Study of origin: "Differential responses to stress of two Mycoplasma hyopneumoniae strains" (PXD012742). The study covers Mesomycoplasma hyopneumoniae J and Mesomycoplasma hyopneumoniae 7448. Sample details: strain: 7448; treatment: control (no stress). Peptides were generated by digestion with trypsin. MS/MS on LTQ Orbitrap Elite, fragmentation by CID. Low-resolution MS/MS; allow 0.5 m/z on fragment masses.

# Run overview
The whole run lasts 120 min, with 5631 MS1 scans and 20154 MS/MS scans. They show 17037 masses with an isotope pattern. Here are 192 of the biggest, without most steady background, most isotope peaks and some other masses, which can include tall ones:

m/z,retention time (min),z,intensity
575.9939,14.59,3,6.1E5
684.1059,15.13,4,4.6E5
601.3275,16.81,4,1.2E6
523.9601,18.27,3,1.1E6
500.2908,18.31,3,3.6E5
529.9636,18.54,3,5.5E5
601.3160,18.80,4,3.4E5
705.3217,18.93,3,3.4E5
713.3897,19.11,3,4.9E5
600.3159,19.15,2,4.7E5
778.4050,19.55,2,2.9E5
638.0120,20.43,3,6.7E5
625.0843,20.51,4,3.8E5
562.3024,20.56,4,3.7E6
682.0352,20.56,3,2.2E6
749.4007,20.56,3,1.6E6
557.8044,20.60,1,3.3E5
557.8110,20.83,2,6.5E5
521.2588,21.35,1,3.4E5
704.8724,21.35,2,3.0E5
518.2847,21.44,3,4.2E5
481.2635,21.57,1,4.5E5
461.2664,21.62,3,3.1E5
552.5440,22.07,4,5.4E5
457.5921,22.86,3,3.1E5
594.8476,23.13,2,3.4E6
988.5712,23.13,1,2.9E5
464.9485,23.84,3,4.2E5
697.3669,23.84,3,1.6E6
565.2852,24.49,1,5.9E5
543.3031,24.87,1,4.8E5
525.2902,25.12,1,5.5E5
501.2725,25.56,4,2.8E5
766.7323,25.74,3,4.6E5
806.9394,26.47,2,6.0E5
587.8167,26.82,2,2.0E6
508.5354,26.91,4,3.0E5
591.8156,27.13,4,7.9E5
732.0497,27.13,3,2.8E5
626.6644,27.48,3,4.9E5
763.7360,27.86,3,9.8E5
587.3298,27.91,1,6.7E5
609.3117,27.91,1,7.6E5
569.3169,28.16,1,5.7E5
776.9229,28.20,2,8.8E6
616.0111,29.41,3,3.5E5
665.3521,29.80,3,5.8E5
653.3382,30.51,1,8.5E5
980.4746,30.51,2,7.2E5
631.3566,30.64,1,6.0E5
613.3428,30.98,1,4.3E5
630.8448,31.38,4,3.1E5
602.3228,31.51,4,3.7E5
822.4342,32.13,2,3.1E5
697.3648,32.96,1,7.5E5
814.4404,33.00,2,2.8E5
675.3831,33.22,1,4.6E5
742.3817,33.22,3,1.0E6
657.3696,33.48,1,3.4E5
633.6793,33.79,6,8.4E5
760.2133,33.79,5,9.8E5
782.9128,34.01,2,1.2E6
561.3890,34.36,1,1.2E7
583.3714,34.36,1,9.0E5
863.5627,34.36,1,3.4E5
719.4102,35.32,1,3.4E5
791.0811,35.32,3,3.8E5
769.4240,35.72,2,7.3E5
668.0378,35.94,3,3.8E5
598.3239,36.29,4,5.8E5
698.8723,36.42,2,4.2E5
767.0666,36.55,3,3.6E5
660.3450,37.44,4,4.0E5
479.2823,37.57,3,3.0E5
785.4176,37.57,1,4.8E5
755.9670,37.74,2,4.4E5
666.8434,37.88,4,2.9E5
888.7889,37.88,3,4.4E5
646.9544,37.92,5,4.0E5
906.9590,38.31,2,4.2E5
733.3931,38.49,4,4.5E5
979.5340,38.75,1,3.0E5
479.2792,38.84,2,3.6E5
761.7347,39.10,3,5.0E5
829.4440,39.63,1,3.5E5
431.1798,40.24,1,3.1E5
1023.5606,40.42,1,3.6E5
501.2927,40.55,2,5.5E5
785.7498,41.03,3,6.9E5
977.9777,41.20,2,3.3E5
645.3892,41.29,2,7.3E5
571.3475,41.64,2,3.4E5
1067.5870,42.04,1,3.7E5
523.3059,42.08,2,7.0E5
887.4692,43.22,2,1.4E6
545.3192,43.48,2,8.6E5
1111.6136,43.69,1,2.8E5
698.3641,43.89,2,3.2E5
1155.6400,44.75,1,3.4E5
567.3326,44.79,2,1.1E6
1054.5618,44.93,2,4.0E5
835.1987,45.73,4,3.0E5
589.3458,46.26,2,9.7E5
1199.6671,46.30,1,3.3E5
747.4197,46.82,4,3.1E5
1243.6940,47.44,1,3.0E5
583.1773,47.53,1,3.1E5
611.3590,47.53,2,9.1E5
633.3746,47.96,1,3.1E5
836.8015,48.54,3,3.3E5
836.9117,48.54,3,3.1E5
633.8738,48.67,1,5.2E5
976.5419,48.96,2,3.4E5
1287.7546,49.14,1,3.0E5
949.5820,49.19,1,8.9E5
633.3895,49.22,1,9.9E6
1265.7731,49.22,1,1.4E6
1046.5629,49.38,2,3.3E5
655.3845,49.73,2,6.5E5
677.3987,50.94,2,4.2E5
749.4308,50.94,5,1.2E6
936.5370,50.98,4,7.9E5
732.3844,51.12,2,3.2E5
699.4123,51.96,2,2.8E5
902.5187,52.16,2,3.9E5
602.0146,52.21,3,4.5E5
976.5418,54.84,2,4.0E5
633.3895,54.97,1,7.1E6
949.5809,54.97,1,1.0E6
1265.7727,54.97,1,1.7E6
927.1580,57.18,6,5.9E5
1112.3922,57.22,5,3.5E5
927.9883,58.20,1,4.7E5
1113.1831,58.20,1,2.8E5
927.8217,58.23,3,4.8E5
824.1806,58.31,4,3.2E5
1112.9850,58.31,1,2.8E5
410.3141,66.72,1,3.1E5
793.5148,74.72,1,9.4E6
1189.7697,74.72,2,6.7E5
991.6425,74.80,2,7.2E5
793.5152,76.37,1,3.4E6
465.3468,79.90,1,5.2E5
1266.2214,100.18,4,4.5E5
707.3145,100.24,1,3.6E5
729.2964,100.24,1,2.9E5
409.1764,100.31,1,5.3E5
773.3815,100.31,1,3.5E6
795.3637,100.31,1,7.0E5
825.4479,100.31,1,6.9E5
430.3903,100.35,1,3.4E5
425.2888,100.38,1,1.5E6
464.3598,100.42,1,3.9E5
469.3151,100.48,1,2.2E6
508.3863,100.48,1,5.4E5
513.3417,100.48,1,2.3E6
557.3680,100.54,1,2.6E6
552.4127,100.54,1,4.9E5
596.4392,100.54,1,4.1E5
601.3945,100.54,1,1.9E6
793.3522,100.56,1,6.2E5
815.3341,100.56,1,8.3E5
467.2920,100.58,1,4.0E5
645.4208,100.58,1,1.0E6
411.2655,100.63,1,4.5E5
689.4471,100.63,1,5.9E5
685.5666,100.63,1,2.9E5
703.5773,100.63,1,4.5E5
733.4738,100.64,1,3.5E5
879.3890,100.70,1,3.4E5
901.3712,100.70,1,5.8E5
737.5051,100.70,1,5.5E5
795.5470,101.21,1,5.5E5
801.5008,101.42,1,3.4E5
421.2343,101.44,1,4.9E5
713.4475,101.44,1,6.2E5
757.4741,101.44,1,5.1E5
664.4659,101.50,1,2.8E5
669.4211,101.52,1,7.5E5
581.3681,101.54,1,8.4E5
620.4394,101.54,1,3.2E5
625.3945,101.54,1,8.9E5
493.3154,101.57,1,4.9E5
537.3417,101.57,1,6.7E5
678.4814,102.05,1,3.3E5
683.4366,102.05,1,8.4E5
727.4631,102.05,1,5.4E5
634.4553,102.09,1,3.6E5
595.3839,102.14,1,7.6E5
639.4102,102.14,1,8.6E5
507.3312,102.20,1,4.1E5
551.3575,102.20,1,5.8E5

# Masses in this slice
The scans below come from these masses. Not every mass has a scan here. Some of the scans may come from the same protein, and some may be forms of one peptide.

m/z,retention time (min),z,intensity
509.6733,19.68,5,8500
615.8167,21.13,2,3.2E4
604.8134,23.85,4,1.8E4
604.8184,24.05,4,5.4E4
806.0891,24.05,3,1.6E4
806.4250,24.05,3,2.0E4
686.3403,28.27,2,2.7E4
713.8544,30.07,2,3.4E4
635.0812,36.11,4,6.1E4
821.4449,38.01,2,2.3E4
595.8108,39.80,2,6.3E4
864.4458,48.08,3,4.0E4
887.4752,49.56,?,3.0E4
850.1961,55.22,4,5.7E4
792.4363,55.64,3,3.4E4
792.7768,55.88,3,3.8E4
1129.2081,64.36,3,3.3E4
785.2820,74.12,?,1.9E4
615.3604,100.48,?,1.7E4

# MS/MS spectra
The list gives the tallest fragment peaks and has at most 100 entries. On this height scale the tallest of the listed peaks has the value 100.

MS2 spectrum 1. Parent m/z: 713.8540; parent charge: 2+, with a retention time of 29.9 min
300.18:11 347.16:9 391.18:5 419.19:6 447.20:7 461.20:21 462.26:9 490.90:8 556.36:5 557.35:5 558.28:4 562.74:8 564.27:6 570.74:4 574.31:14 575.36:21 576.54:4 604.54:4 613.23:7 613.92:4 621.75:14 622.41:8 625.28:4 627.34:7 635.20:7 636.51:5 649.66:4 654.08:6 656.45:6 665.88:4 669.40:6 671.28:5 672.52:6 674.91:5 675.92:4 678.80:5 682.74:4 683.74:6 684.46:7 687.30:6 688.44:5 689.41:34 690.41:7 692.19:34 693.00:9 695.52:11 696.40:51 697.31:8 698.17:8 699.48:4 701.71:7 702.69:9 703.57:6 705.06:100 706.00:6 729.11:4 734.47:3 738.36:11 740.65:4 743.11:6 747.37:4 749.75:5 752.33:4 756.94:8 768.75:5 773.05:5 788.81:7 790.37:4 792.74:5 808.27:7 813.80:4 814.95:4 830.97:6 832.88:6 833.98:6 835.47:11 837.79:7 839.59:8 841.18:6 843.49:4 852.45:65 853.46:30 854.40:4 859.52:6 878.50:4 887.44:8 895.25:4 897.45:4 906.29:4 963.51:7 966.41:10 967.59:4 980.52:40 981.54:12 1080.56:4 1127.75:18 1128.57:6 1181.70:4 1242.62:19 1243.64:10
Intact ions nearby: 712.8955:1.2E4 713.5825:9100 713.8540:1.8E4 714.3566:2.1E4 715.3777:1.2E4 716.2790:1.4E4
Interpreted peaks: 347.16: y3 +TAR; 461.20: y4 +N; 574.31: y5 +L; 689.41: y6 +D; 852.45: y7 +Y; 980.52: y8 +Q; 1127.75: y9 +F; 1242.62: y10 +D; 621.75: y10(2+); 300.18: b3 +AID; 447.20: b4 +F; 575.36: b5 +Q; 738.36: b6 +Y; 966.41: b8 +DL; 1080.56: b9 +N; 1181.70: b10 +T; 556.36: y5-H2O; 671.28: y6-H2O; 963.51: y8-NH3; 419.19: a4; 835.47: b7-H2O or y7-NH3; 705.06: p-H2O(2+); 462.26: y4 isotope; 576.54: b5 isotope; 690.41: y6 isotope; 967.59: b8 isotope; 981.54: y8 isotope; 1128.57: y9 isotope; 1243.64: y10 isotope
Call: AIDFQYDLNTAR, probability 99%

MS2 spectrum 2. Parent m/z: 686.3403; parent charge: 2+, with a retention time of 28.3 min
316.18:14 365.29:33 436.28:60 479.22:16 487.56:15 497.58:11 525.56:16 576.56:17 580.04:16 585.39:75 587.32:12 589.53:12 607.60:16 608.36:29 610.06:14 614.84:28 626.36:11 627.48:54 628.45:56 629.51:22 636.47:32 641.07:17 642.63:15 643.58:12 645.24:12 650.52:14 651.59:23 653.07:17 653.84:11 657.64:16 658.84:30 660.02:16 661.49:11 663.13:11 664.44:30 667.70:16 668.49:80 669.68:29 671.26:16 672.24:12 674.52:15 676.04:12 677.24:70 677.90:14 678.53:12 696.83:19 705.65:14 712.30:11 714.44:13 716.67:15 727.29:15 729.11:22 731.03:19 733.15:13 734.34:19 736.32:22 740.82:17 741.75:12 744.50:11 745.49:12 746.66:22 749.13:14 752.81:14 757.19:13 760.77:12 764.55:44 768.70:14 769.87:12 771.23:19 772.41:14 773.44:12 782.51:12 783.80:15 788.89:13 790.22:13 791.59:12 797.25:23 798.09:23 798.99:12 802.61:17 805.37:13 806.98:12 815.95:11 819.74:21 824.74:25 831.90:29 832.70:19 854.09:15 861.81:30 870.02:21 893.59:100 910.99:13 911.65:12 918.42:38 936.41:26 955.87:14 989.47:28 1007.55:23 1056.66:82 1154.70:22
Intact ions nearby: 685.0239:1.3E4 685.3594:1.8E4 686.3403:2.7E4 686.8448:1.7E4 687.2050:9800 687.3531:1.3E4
Interpreted peaks: 365.29: y3 +FAK; 436.28: y4 +A; 636.47: y6 +TV; 764.55: y7 +Q; 893.59: y8 +E; 1056.66: y9 +Y; 585.39: y10(2+) +I; 316.18: b3 +SDI; 479.22: b4 +Y; 608.36: b5 +E; 736.32: b6 +Q; 1007.55: b9 +TVA; 1154.70: b10 +F; 677.24: p-H2O(2+)
Call: SDIYEQTVAFAK, probability 99%

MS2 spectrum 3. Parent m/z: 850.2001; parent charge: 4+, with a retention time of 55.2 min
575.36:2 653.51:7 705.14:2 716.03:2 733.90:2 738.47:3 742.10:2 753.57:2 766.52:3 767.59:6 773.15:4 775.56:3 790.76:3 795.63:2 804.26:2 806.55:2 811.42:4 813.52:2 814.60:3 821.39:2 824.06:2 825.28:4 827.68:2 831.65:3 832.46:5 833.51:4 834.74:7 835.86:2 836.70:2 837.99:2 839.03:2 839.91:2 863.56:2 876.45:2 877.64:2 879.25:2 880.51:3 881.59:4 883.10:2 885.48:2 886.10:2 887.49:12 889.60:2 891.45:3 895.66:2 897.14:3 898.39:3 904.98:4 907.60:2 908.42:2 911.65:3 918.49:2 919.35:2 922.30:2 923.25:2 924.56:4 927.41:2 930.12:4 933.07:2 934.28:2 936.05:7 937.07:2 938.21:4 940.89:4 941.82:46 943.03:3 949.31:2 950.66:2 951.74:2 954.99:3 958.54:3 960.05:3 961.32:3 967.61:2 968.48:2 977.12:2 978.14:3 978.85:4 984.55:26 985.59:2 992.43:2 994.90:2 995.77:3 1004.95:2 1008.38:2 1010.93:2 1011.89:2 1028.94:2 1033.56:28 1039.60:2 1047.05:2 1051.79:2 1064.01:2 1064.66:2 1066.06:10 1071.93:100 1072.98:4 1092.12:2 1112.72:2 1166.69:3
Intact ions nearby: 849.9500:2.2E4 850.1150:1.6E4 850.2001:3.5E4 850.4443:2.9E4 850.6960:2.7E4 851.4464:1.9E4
Interpreted peaks: 766.52: y6; 887.49: y23(3+); 941.82: y24(3+) +Y; 984.55: y25(3+) +Q; 1033.56: y26(3+) +F; 1071.93: y27(3+) +D; 575.36: b5; 738.47: b6 +Y
Call: AIDFQYDLNTARNPEDLDIKLANYFPVLK isolated at M+1, probability 60%; else AIDFQYDLN[Deamidated]TARNPEDLDIKLANYFPVLK, probability 25%; else AIDFQYDLNTARN[Deamidated]PEDLDIKLANYFPVLK, probability 10%
A deamidated peptide is hard to tell from a heavier isotope of the unmodified one.

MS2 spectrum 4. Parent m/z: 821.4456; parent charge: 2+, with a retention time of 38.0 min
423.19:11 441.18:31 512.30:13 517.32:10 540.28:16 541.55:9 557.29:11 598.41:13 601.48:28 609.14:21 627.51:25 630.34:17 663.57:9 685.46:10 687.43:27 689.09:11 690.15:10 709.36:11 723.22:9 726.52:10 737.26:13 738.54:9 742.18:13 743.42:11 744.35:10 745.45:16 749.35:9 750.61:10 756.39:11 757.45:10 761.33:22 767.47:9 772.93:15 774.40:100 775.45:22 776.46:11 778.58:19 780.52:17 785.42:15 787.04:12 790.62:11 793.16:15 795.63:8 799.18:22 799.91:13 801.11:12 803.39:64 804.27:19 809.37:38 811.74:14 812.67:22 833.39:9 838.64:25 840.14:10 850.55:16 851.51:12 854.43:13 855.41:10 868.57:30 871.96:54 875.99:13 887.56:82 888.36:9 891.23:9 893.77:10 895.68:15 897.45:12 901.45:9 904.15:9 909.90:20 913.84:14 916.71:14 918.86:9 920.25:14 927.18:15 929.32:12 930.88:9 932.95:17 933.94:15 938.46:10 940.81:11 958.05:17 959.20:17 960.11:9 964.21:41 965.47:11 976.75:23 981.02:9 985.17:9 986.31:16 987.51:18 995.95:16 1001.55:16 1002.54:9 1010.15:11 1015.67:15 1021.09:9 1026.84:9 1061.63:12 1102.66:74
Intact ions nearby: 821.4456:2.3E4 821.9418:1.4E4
Interpreted peaks: 517.32: y4; 630.34: y5 +L; 687.43: y6 +G; 774.40: y7 +S; 887.56: y8 +I; 1015.67: y9 +K; 1102.66: y10 +S; 441.18: b4; 540.28: b5 +V; 868.57: b8 +SKI; 423.19: b4-H2O; 850.55: b8-H2O; 512.30: a5; 812.67: p-H2O(2+); 775.45: y7 isotope
Call: [Gln->pyro-Glu]-QITDVSKISGLVNER, probability 99%

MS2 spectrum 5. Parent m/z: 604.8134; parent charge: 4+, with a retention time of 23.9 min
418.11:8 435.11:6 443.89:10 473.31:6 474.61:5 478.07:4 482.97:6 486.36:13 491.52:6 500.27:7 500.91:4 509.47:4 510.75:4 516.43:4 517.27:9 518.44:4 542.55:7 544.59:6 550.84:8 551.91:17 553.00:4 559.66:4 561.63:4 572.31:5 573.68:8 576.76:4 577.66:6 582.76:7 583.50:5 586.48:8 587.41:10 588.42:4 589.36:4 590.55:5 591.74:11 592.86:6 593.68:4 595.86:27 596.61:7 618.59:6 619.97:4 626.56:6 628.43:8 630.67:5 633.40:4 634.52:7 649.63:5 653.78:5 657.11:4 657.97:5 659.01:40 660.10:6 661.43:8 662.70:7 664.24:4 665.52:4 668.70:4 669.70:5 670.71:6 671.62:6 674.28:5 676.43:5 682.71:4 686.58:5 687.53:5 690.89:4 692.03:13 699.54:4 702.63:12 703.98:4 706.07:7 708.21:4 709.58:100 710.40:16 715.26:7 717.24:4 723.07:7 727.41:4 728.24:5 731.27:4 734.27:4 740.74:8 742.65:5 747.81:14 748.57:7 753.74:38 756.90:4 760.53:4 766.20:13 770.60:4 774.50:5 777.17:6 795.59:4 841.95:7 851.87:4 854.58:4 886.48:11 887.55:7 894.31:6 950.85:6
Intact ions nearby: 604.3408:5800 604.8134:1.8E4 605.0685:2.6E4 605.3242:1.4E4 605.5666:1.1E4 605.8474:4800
Interpreted peaks: 418.11: y3 +NER; 517.27: y4 +V; 774.50: y7 +SGL; 551.91: y10(2+) +SKI; 659.01: y12(2+) +DV; 709.58: y13(2+) +T; 766.20: y14(2+) +I; 753.74: y20(3+); 886.48: b8; 443.89: b8(2+); 550.84: b10(2+) +IT; 518.44: y4 isotope
Call: SADNQNKQITDVSKISGLVNER, probability 99%

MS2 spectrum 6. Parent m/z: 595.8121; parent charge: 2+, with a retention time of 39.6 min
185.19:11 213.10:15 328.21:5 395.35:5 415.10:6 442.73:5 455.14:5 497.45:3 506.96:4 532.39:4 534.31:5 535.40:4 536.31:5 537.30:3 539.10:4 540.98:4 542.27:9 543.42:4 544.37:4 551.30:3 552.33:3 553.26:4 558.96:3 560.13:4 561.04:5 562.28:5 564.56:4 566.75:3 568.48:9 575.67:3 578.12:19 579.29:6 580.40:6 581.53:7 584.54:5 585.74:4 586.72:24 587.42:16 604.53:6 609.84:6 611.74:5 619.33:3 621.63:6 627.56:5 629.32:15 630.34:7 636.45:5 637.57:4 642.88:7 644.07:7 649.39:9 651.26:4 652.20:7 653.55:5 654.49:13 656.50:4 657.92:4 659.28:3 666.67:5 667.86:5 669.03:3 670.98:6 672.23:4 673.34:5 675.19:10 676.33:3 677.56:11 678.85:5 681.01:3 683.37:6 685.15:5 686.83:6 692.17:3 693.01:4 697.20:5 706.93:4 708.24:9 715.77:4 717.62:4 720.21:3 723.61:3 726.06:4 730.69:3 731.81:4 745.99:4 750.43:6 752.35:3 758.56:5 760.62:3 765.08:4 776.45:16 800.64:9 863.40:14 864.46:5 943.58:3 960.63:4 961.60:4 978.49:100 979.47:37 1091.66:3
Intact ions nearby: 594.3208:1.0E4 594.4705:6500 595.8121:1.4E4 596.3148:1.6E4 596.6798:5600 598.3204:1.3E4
Interpreted peaks: 395.35: y3 +FTK; 542.27: y4 +F; 629.32: y5 +S; 776.45: y6 +F; 863.40: y7 +S; 978.49: y8 +D; 213.10: b2 +VI; 328.21: b3 +D; 562.28: b5 +SF; 649.39: b6 +S; 185.19: a2; 586.72: p-H2O(2+); 630.34: y5 isotope; 864.46: y7 isotope; 979.47: y8 isotope
Call: VIDSFSFFTK, probability 99%

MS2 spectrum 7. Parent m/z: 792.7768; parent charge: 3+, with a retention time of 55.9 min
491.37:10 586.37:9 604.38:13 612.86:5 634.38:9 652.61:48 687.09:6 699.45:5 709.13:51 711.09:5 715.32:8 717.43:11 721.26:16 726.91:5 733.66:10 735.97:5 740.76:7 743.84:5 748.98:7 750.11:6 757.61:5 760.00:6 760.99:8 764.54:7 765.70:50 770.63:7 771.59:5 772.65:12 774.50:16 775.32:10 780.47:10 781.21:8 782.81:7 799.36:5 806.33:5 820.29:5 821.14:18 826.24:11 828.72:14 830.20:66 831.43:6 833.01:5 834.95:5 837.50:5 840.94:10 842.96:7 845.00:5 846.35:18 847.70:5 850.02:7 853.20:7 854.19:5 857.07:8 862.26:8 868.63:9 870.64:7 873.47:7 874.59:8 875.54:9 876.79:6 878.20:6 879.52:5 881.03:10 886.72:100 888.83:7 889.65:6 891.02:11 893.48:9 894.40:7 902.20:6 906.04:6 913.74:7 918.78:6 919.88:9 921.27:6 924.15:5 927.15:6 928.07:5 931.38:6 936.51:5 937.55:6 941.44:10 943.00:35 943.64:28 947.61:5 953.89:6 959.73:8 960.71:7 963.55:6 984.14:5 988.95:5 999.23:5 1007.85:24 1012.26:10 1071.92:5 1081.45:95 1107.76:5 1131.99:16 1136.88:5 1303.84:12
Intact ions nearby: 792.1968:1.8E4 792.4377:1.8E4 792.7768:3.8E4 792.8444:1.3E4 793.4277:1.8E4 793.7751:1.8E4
Interpreted peaks: 764.54: y6; 652.61: y11(2+); 709.13: y12(2+) +I; 765.70: y13(2+) +I; 830.20: y14(2+) +E; 886.72: y15(2+) +L; 943.64: y16(2+) +I; 1007.85: y17(2+) +E; 1081.45: y18(2+) +F; 1131.99: y19(2+) +T; 491.37: b4; 717.43: b6 +IL; 846.35: b7 +E; 586.37: b5-H2O; 604.38: b5 or y10(2+)
Call: ITFEILEIIPDDVNQN[Deamidated]FKVK, probability 45%; else ITFEILEIIPDDVNQNFKVK isolated at M+1, probability 25%; else ITFEILEIIPDDVN[Deamidated]QNFKVK, probability 10%; else ITFEILEIIPDDVNQ[Deamidated]NFKVK, probability 10%
A deamidated peptide is hard to tell from a heavier isotope of the unmodified one.

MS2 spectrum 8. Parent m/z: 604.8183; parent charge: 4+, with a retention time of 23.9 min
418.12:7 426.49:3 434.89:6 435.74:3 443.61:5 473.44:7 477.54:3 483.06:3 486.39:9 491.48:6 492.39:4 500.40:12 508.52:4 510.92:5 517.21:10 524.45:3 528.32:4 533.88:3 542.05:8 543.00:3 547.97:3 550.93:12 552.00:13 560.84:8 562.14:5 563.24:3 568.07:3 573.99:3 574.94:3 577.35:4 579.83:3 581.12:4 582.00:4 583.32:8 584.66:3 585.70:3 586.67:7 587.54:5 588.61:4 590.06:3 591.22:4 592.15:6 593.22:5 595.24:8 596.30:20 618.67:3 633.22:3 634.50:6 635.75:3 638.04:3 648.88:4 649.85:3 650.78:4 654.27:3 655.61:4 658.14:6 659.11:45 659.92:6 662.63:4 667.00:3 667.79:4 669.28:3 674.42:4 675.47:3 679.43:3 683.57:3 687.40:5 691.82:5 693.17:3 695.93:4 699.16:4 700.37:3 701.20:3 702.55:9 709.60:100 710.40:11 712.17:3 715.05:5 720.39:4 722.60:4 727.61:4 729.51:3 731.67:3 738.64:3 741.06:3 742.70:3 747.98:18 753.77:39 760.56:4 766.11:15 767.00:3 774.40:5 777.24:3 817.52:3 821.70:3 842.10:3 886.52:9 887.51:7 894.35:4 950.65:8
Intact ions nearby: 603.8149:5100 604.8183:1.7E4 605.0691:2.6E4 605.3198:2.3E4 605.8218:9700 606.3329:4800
Same precursor as scan 5 and at about the same time. Shared peaks include scan 5's b10(2+), y4, y7, y10(2+), y12(2+), y13(2+), y14(2+) and y20(3+).
Interpreted peaks: 517.21: y4; 687.40: y6 +GL; 774.40: y7 +S; 552.00: y10(2+) +SKI; 659.11: y12(2+) +DV; 709.60: y13(2+) +T; 766.11: y14(2+) +I; 753.77: y20(3+); 886.52: b8; 500.40: b9(2+) +I; 550.93: b10(2+) +T; 596.30: b17(3+) or y16(3+)
Call: SADNQNKQITDVSKISGLVNER, probability 99%

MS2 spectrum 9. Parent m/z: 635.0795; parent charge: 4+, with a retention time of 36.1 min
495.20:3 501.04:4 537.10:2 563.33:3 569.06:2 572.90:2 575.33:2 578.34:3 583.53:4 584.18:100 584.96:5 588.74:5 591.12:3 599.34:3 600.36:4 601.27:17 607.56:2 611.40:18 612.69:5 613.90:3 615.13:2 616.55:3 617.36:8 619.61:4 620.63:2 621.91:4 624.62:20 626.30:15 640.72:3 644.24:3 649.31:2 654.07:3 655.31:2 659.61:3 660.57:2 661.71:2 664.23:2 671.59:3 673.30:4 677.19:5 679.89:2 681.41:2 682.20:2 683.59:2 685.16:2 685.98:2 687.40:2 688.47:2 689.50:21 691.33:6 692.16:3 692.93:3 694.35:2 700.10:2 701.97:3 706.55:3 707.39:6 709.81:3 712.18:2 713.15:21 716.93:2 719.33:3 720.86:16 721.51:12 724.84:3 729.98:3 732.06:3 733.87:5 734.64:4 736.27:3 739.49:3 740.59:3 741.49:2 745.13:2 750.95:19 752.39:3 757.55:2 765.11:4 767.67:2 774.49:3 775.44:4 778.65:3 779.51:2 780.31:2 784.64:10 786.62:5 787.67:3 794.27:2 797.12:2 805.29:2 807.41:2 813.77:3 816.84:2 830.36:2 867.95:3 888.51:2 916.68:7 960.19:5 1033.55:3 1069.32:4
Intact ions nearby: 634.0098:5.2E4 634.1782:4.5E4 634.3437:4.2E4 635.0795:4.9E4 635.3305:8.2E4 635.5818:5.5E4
Interpreted peaks: 611.40: y15(3+); 689.50: y17(3+) +FS; 713.15: y18(3+) +A; 784.64: y20(3+) +TL; 626.30: y5-NH3; 601.27: b6-H2O; 584.18: b11-H2O(2+); 750.95: y12(2+) or y19(3+)
Call: VSTLAFSPYAFETDSDYKIVKR, probability 99%

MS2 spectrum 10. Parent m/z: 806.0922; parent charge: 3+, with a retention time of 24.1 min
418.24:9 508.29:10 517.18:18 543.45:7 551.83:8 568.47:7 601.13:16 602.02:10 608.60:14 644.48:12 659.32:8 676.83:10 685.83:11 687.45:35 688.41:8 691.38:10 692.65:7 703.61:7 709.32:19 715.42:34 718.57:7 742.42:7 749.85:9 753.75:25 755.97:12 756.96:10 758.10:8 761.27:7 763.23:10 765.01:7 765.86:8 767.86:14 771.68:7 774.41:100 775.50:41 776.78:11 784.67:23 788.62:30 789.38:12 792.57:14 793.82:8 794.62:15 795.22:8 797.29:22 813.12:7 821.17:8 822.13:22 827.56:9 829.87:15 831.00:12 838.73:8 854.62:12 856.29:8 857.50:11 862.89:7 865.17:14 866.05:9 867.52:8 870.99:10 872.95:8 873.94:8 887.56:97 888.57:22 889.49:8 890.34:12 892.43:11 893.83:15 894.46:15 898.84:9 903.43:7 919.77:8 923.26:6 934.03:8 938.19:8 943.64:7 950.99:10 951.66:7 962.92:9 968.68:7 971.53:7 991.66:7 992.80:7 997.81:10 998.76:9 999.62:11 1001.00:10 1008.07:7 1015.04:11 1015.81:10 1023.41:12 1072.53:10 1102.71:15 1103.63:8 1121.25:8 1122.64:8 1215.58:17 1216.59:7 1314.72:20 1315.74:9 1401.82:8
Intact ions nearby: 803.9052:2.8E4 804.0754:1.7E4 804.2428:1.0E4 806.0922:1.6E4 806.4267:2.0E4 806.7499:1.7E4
The same neutral mass as scan 8, at another charge and at about the same time. Recurring here: scan 8's y6, y7 and y10(2+).
Interpreted peaks: 418.24: y3 +NER; 687.45: y6 +GLV; 774.41: y7 +S; 887.56: y8 +I; 1102.71: y10 +SK; 551.83: y10(2+); 1015.04: y18(2+); 715.42: y19(3+) +N; 999.62: b9; 1215.58: b11 +TD; 608.60: b11(2+); 1314.72: b12 +V; 1401.82: b13 +S; 822.13: b15(2+) +KI; 971.53: a9; 950.99: y17(2+) or b18(2+); 688.41: y6 isotope; 775.50: y7 isotope; 888.57: y8 isotope; 1103.63: y10 isotope; 1216.59: b11 isotope; 1315.74: b12 isotope
Call: SADNQNKQITDVSKISGLVNER, probability 99%

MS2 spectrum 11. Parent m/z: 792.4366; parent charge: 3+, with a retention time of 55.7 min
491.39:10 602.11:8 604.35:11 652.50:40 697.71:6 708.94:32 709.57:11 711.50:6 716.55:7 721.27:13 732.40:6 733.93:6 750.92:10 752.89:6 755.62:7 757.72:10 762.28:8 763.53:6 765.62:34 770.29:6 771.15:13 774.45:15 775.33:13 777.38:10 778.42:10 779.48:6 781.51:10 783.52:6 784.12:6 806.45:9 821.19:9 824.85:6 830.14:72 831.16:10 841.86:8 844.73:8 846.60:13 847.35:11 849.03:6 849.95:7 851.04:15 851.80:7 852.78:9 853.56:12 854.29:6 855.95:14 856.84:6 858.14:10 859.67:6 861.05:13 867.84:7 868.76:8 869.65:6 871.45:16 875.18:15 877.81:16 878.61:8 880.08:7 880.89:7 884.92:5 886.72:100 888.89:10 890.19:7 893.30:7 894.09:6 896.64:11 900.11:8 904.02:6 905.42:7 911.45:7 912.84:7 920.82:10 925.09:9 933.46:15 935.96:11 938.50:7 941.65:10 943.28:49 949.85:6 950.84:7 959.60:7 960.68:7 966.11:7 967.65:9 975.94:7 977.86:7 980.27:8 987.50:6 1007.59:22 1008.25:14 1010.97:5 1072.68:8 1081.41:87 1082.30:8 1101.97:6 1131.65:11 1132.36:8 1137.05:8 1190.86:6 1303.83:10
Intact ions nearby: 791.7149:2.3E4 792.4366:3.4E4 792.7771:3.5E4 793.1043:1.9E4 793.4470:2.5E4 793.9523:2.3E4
Interpreted peaks: 763.53: y6; 1303.83: y11; 652.50: y11(2+); 708.94: y12(2+) +I; 765.62: y13(2+) +I; 830.14: y14(2+) +E; 886.72: y15(2+) +L; 943.28: y16(2+) +I; 1007.59: y17(2+) +E; 1081.41: y18(2+) +F; 721.27: y18(3+); 1131.65: y19(2+) +T; 491.39: b4; 604.35: b5 +I; 846.60: b7 +LE; 1072.68: b9 +II; 871.45: b15(2+)
Call: ITFEILEIIPDDVNQNFKVK, probability 99%

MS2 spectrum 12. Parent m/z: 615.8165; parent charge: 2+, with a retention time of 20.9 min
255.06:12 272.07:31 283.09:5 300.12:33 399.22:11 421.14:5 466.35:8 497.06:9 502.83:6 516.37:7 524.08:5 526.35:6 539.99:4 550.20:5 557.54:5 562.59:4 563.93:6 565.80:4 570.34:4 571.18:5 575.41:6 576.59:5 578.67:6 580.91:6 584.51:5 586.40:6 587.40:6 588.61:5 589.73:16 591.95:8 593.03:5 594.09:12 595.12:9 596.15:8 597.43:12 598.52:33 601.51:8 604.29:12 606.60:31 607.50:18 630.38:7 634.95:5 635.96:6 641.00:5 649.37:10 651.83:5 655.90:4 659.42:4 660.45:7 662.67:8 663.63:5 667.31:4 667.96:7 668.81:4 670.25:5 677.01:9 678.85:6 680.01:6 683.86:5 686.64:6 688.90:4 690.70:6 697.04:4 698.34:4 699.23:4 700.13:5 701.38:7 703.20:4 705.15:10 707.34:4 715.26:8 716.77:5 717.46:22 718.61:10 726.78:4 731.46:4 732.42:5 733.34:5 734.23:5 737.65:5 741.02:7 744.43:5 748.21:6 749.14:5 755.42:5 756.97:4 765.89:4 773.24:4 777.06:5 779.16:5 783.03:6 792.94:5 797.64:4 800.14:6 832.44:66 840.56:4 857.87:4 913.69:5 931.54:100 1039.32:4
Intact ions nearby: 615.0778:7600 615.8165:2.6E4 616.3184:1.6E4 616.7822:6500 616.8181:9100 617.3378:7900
Interpreted peaks: 516.37: y4; 630.38: y5 +N; 717.46: y6 +S; 832.44: y7 +D; 931.54: y8 +V; 466.35: y8(2+); 300.12: b2 +WL; 399.22: b3 +V; 601.51: b5 +DS; 715.26: b6 +N; 698.34: b6-NH3; 272.07: a2; 606.60: p-H2O(2+); 718.61: y6 isotope
Call: WLVDSNNNIR, probability 99%

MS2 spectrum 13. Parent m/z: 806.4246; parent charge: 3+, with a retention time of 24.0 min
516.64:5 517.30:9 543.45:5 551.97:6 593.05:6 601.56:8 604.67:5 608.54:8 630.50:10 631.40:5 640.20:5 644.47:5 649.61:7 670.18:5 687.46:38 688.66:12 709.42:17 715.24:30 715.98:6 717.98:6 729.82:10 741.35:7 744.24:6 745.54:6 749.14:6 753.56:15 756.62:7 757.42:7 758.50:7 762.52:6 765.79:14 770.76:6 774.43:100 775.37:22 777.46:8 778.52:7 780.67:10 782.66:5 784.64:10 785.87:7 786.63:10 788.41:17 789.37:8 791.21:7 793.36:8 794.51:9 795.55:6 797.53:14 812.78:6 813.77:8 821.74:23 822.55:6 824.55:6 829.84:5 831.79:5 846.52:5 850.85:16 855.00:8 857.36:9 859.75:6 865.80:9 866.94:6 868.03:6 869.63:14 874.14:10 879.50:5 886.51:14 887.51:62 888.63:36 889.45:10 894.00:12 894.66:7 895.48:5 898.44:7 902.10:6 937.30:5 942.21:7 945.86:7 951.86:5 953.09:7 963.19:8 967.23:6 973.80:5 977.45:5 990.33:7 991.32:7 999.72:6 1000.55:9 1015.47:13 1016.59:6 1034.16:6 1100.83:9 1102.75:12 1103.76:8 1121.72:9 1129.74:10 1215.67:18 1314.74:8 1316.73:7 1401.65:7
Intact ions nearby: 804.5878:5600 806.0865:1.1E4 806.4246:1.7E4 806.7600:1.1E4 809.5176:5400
Interpreted peaks: 517.30: y4; 630.50: y5 +L; 687.46: y6 +G; 774.43: y7 +S; 887.51: y8 +I; 1102.75: y10 +SK; 601.56: y11(2+) +V; 1316.73: y12 +D; 715.24: y19(3+); 1129.74: y20(2+) +D; 753.56: y20(3+); 758.50: b7; 886.51: b8 +Q; 999.72: b9 +I; 1215.67: b11 +TD; 1314.74: b12 +V; 1401.65: b13 +S; 865.80: b16(2+) +KIS; 1121.72: b21(2+); 709.42: y13(2+) or y19-H2O(3+); 765.79: b14(2+) or y14(2+); 869.63: y8-H2O or b8-NH3; 894.00: b17(2+) or y16(2+); 1015.47: y18(2+) or y9; 631.40: y5 isotope; 688.66: y6 isotope; 775.37: y7 isotope; 888.63: y8 isotope; 1103.76: y10 isotope
Call: SADNQNKQITDVSKISGLVNER isolated at M+1, probability 98%

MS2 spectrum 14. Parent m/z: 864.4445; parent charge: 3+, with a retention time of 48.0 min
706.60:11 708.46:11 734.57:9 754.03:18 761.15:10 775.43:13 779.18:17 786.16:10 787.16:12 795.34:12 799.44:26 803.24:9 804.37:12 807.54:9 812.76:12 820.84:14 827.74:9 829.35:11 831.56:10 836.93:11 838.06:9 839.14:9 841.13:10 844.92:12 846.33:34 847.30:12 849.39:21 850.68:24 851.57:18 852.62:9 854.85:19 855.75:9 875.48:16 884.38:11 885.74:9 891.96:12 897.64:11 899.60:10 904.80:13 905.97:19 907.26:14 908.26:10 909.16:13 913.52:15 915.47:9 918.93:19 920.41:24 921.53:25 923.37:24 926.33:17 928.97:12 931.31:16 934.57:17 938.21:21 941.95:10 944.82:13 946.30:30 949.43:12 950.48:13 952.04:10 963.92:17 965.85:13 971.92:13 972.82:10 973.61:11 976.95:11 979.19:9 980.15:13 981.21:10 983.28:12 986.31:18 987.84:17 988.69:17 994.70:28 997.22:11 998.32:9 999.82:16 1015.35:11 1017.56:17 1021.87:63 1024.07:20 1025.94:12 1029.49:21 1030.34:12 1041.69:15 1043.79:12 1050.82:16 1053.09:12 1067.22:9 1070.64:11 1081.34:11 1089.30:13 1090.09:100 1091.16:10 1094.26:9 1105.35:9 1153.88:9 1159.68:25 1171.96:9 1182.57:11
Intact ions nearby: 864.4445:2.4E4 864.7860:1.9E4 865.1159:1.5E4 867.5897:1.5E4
Interpreted peaks: 875.48: y7; 1159.68: y10 +GNI; 1090.09: y19(2+); 994.70: b9
Call: LNNAPENKLPNNLGNIFEFSFAK, probability 99%

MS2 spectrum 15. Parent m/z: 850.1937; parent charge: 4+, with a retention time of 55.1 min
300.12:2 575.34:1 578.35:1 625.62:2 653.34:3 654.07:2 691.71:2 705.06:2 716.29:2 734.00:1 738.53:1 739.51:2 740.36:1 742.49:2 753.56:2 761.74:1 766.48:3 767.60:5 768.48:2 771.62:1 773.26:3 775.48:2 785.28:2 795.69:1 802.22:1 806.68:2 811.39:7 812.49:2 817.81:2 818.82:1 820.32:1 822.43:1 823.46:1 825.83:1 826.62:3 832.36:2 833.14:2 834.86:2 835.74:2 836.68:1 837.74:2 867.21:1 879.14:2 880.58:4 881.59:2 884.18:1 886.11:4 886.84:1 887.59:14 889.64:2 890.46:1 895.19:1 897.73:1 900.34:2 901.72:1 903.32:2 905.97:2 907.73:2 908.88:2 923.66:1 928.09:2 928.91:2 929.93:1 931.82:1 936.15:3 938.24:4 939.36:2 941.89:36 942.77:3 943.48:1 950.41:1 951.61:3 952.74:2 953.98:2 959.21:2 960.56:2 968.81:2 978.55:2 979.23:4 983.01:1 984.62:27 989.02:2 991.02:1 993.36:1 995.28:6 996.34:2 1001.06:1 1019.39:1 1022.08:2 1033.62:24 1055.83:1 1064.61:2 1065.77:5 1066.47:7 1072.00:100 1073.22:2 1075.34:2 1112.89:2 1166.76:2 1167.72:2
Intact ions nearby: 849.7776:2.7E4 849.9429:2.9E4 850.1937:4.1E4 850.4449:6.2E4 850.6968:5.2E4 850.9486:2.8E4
Interpreted peaks: 766.48: y6; 880.58: y7 +N; 951.61: y8 +A; 889.64: y15(2+); 938.24: y16(2+) +P; 995.28: y17(2+) +N; 887.59: y23(3+); 941.89: y24(3+) +Y; 984.62: y25(3+) +Q; 1033.62: y26(3+) +F; 1072.00: y27(3+) +D; 989.02: b17(2+); 881.59: y7 isotope; 952.74: y8 isotope
Call: AIDFQYDLNTARNPEDLDIKLANYFPVLK isolated at M+1, probability 60%; else AIDFQYDLN[Deamidated]TARNPEDLDIKLANYFPVLK, probability 10%; else AIDFQYDLNTARN[Deamidated]PEDLDIKLANYFPVLK, probability 5%; else AIDFQYDLNTARNPEDLDIKLAN[Deamidated]YFPVLK, probability 5%; else other, probability 20%

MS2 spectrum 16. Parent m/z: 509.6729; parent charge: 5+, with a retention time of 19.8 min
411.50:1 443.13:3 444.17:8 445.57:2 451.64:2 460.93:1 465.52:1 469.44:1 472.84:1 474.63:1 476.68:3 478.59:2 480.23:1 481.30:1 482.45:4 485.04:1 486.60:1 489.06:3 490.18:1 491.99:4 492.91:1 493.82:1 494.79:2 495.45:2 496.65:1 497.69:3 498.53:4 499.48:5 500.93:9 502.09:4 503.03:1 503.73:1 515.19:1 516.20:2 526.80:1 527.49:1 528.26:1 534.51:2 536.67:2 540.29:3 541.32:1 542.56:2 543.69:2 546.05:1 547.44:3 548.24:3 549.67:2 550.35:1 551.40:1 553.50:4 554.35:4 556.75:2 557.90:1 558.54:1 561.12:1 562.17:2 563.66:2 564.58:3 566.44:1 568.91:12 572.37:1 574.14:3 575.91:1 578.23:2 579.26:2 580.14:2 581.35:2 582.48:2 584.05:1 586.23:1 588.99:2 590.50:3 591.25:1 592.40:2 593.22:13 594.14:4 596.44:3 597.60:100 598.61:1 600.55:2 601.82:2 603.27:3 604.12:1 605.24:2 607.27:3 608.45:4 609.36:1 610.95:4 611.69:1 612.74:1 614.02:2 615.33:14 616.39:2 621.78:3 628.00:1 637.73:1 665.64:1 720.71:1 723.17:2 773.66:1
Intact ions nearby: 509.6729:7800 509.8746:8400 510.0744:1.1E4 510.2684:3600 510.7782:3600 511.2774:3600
Interpreted peaks: none made
Call: no confident match

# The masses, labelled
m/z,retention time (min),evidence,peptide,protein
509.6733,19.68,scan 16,not assigned,-
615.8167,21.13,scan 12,WLVDSNNNIR,Protein P97-copy 1 (Q4A8G7)
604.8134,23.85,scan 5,SADNQNKQITDVSKISGLVNER,xylF
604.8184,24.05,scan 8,SADNQNKQITDVSKISGLVNER,xylF
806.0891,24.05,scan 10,SADNQNKQITDVSKISGLVNER,xylF
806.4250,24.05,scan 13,SADNQNKQITDVSKISGLVNER isolated at M+1,xylF
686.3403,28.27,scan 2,SDIYEQTVAFAK,Protein P97-copy 1 (Q4A8G7)
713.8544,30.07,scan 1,AIDFQYDLNTAR,Protein P97-copy 1 (Q4A8G7)
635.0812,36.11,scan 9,VSTLAFSPYAFETDSDYKIVKR,Protein P97-copy 1 (Q4A8G7)
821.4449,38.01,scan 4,[Gln->pyro-Glu]-QITDVSKISGLVNER,xylF
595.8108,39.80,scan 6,VIDSFSFFTK,Protein P97-copy 1 (Q4A8G7)
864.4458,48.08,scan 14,LNNAPENKLPNNLGNIFEFSFAK,Protein P97-copy 1 (Q4A8G7)
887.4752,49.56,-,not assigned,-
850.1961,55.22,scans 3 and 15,AIDFQYDLNTARNPEDLDIKLANYFPVLK isolated at M+1 (modification uncertain),Protein P97-copy 1 (Q4A8G7)
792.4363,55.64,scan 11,ITFEILEIIPDDVNQNFKVK,Protein P97-copy 1 (Q4A8G7)
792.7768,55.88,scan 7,ITFEILEIIPDDVNQN[Deamidated]FKVK (uncertain),Protein P97-copy 1 (Q4A8G7)
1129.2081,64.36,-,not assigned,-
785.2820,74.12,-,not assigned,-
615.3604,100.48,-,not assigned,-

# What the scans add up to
- Scans 1, 2, 3, 6, 7, 9, 11, 12, 14 and 15: 8 peptides of Protein P97-copy 1 (MHP7448_0198, Q4A8G7). These scans cover residues 50-81, 86-95, 115-134, 149-160, 210-238 and 244-266 of its 1089 residues.
- Scans 4, 5, 8, 10 and 13: 2 peptides of ABC transporter xylose-binding lipoprotein (xylF, Q4A7C2). These scans cover residues 40-61 of its 451 residues.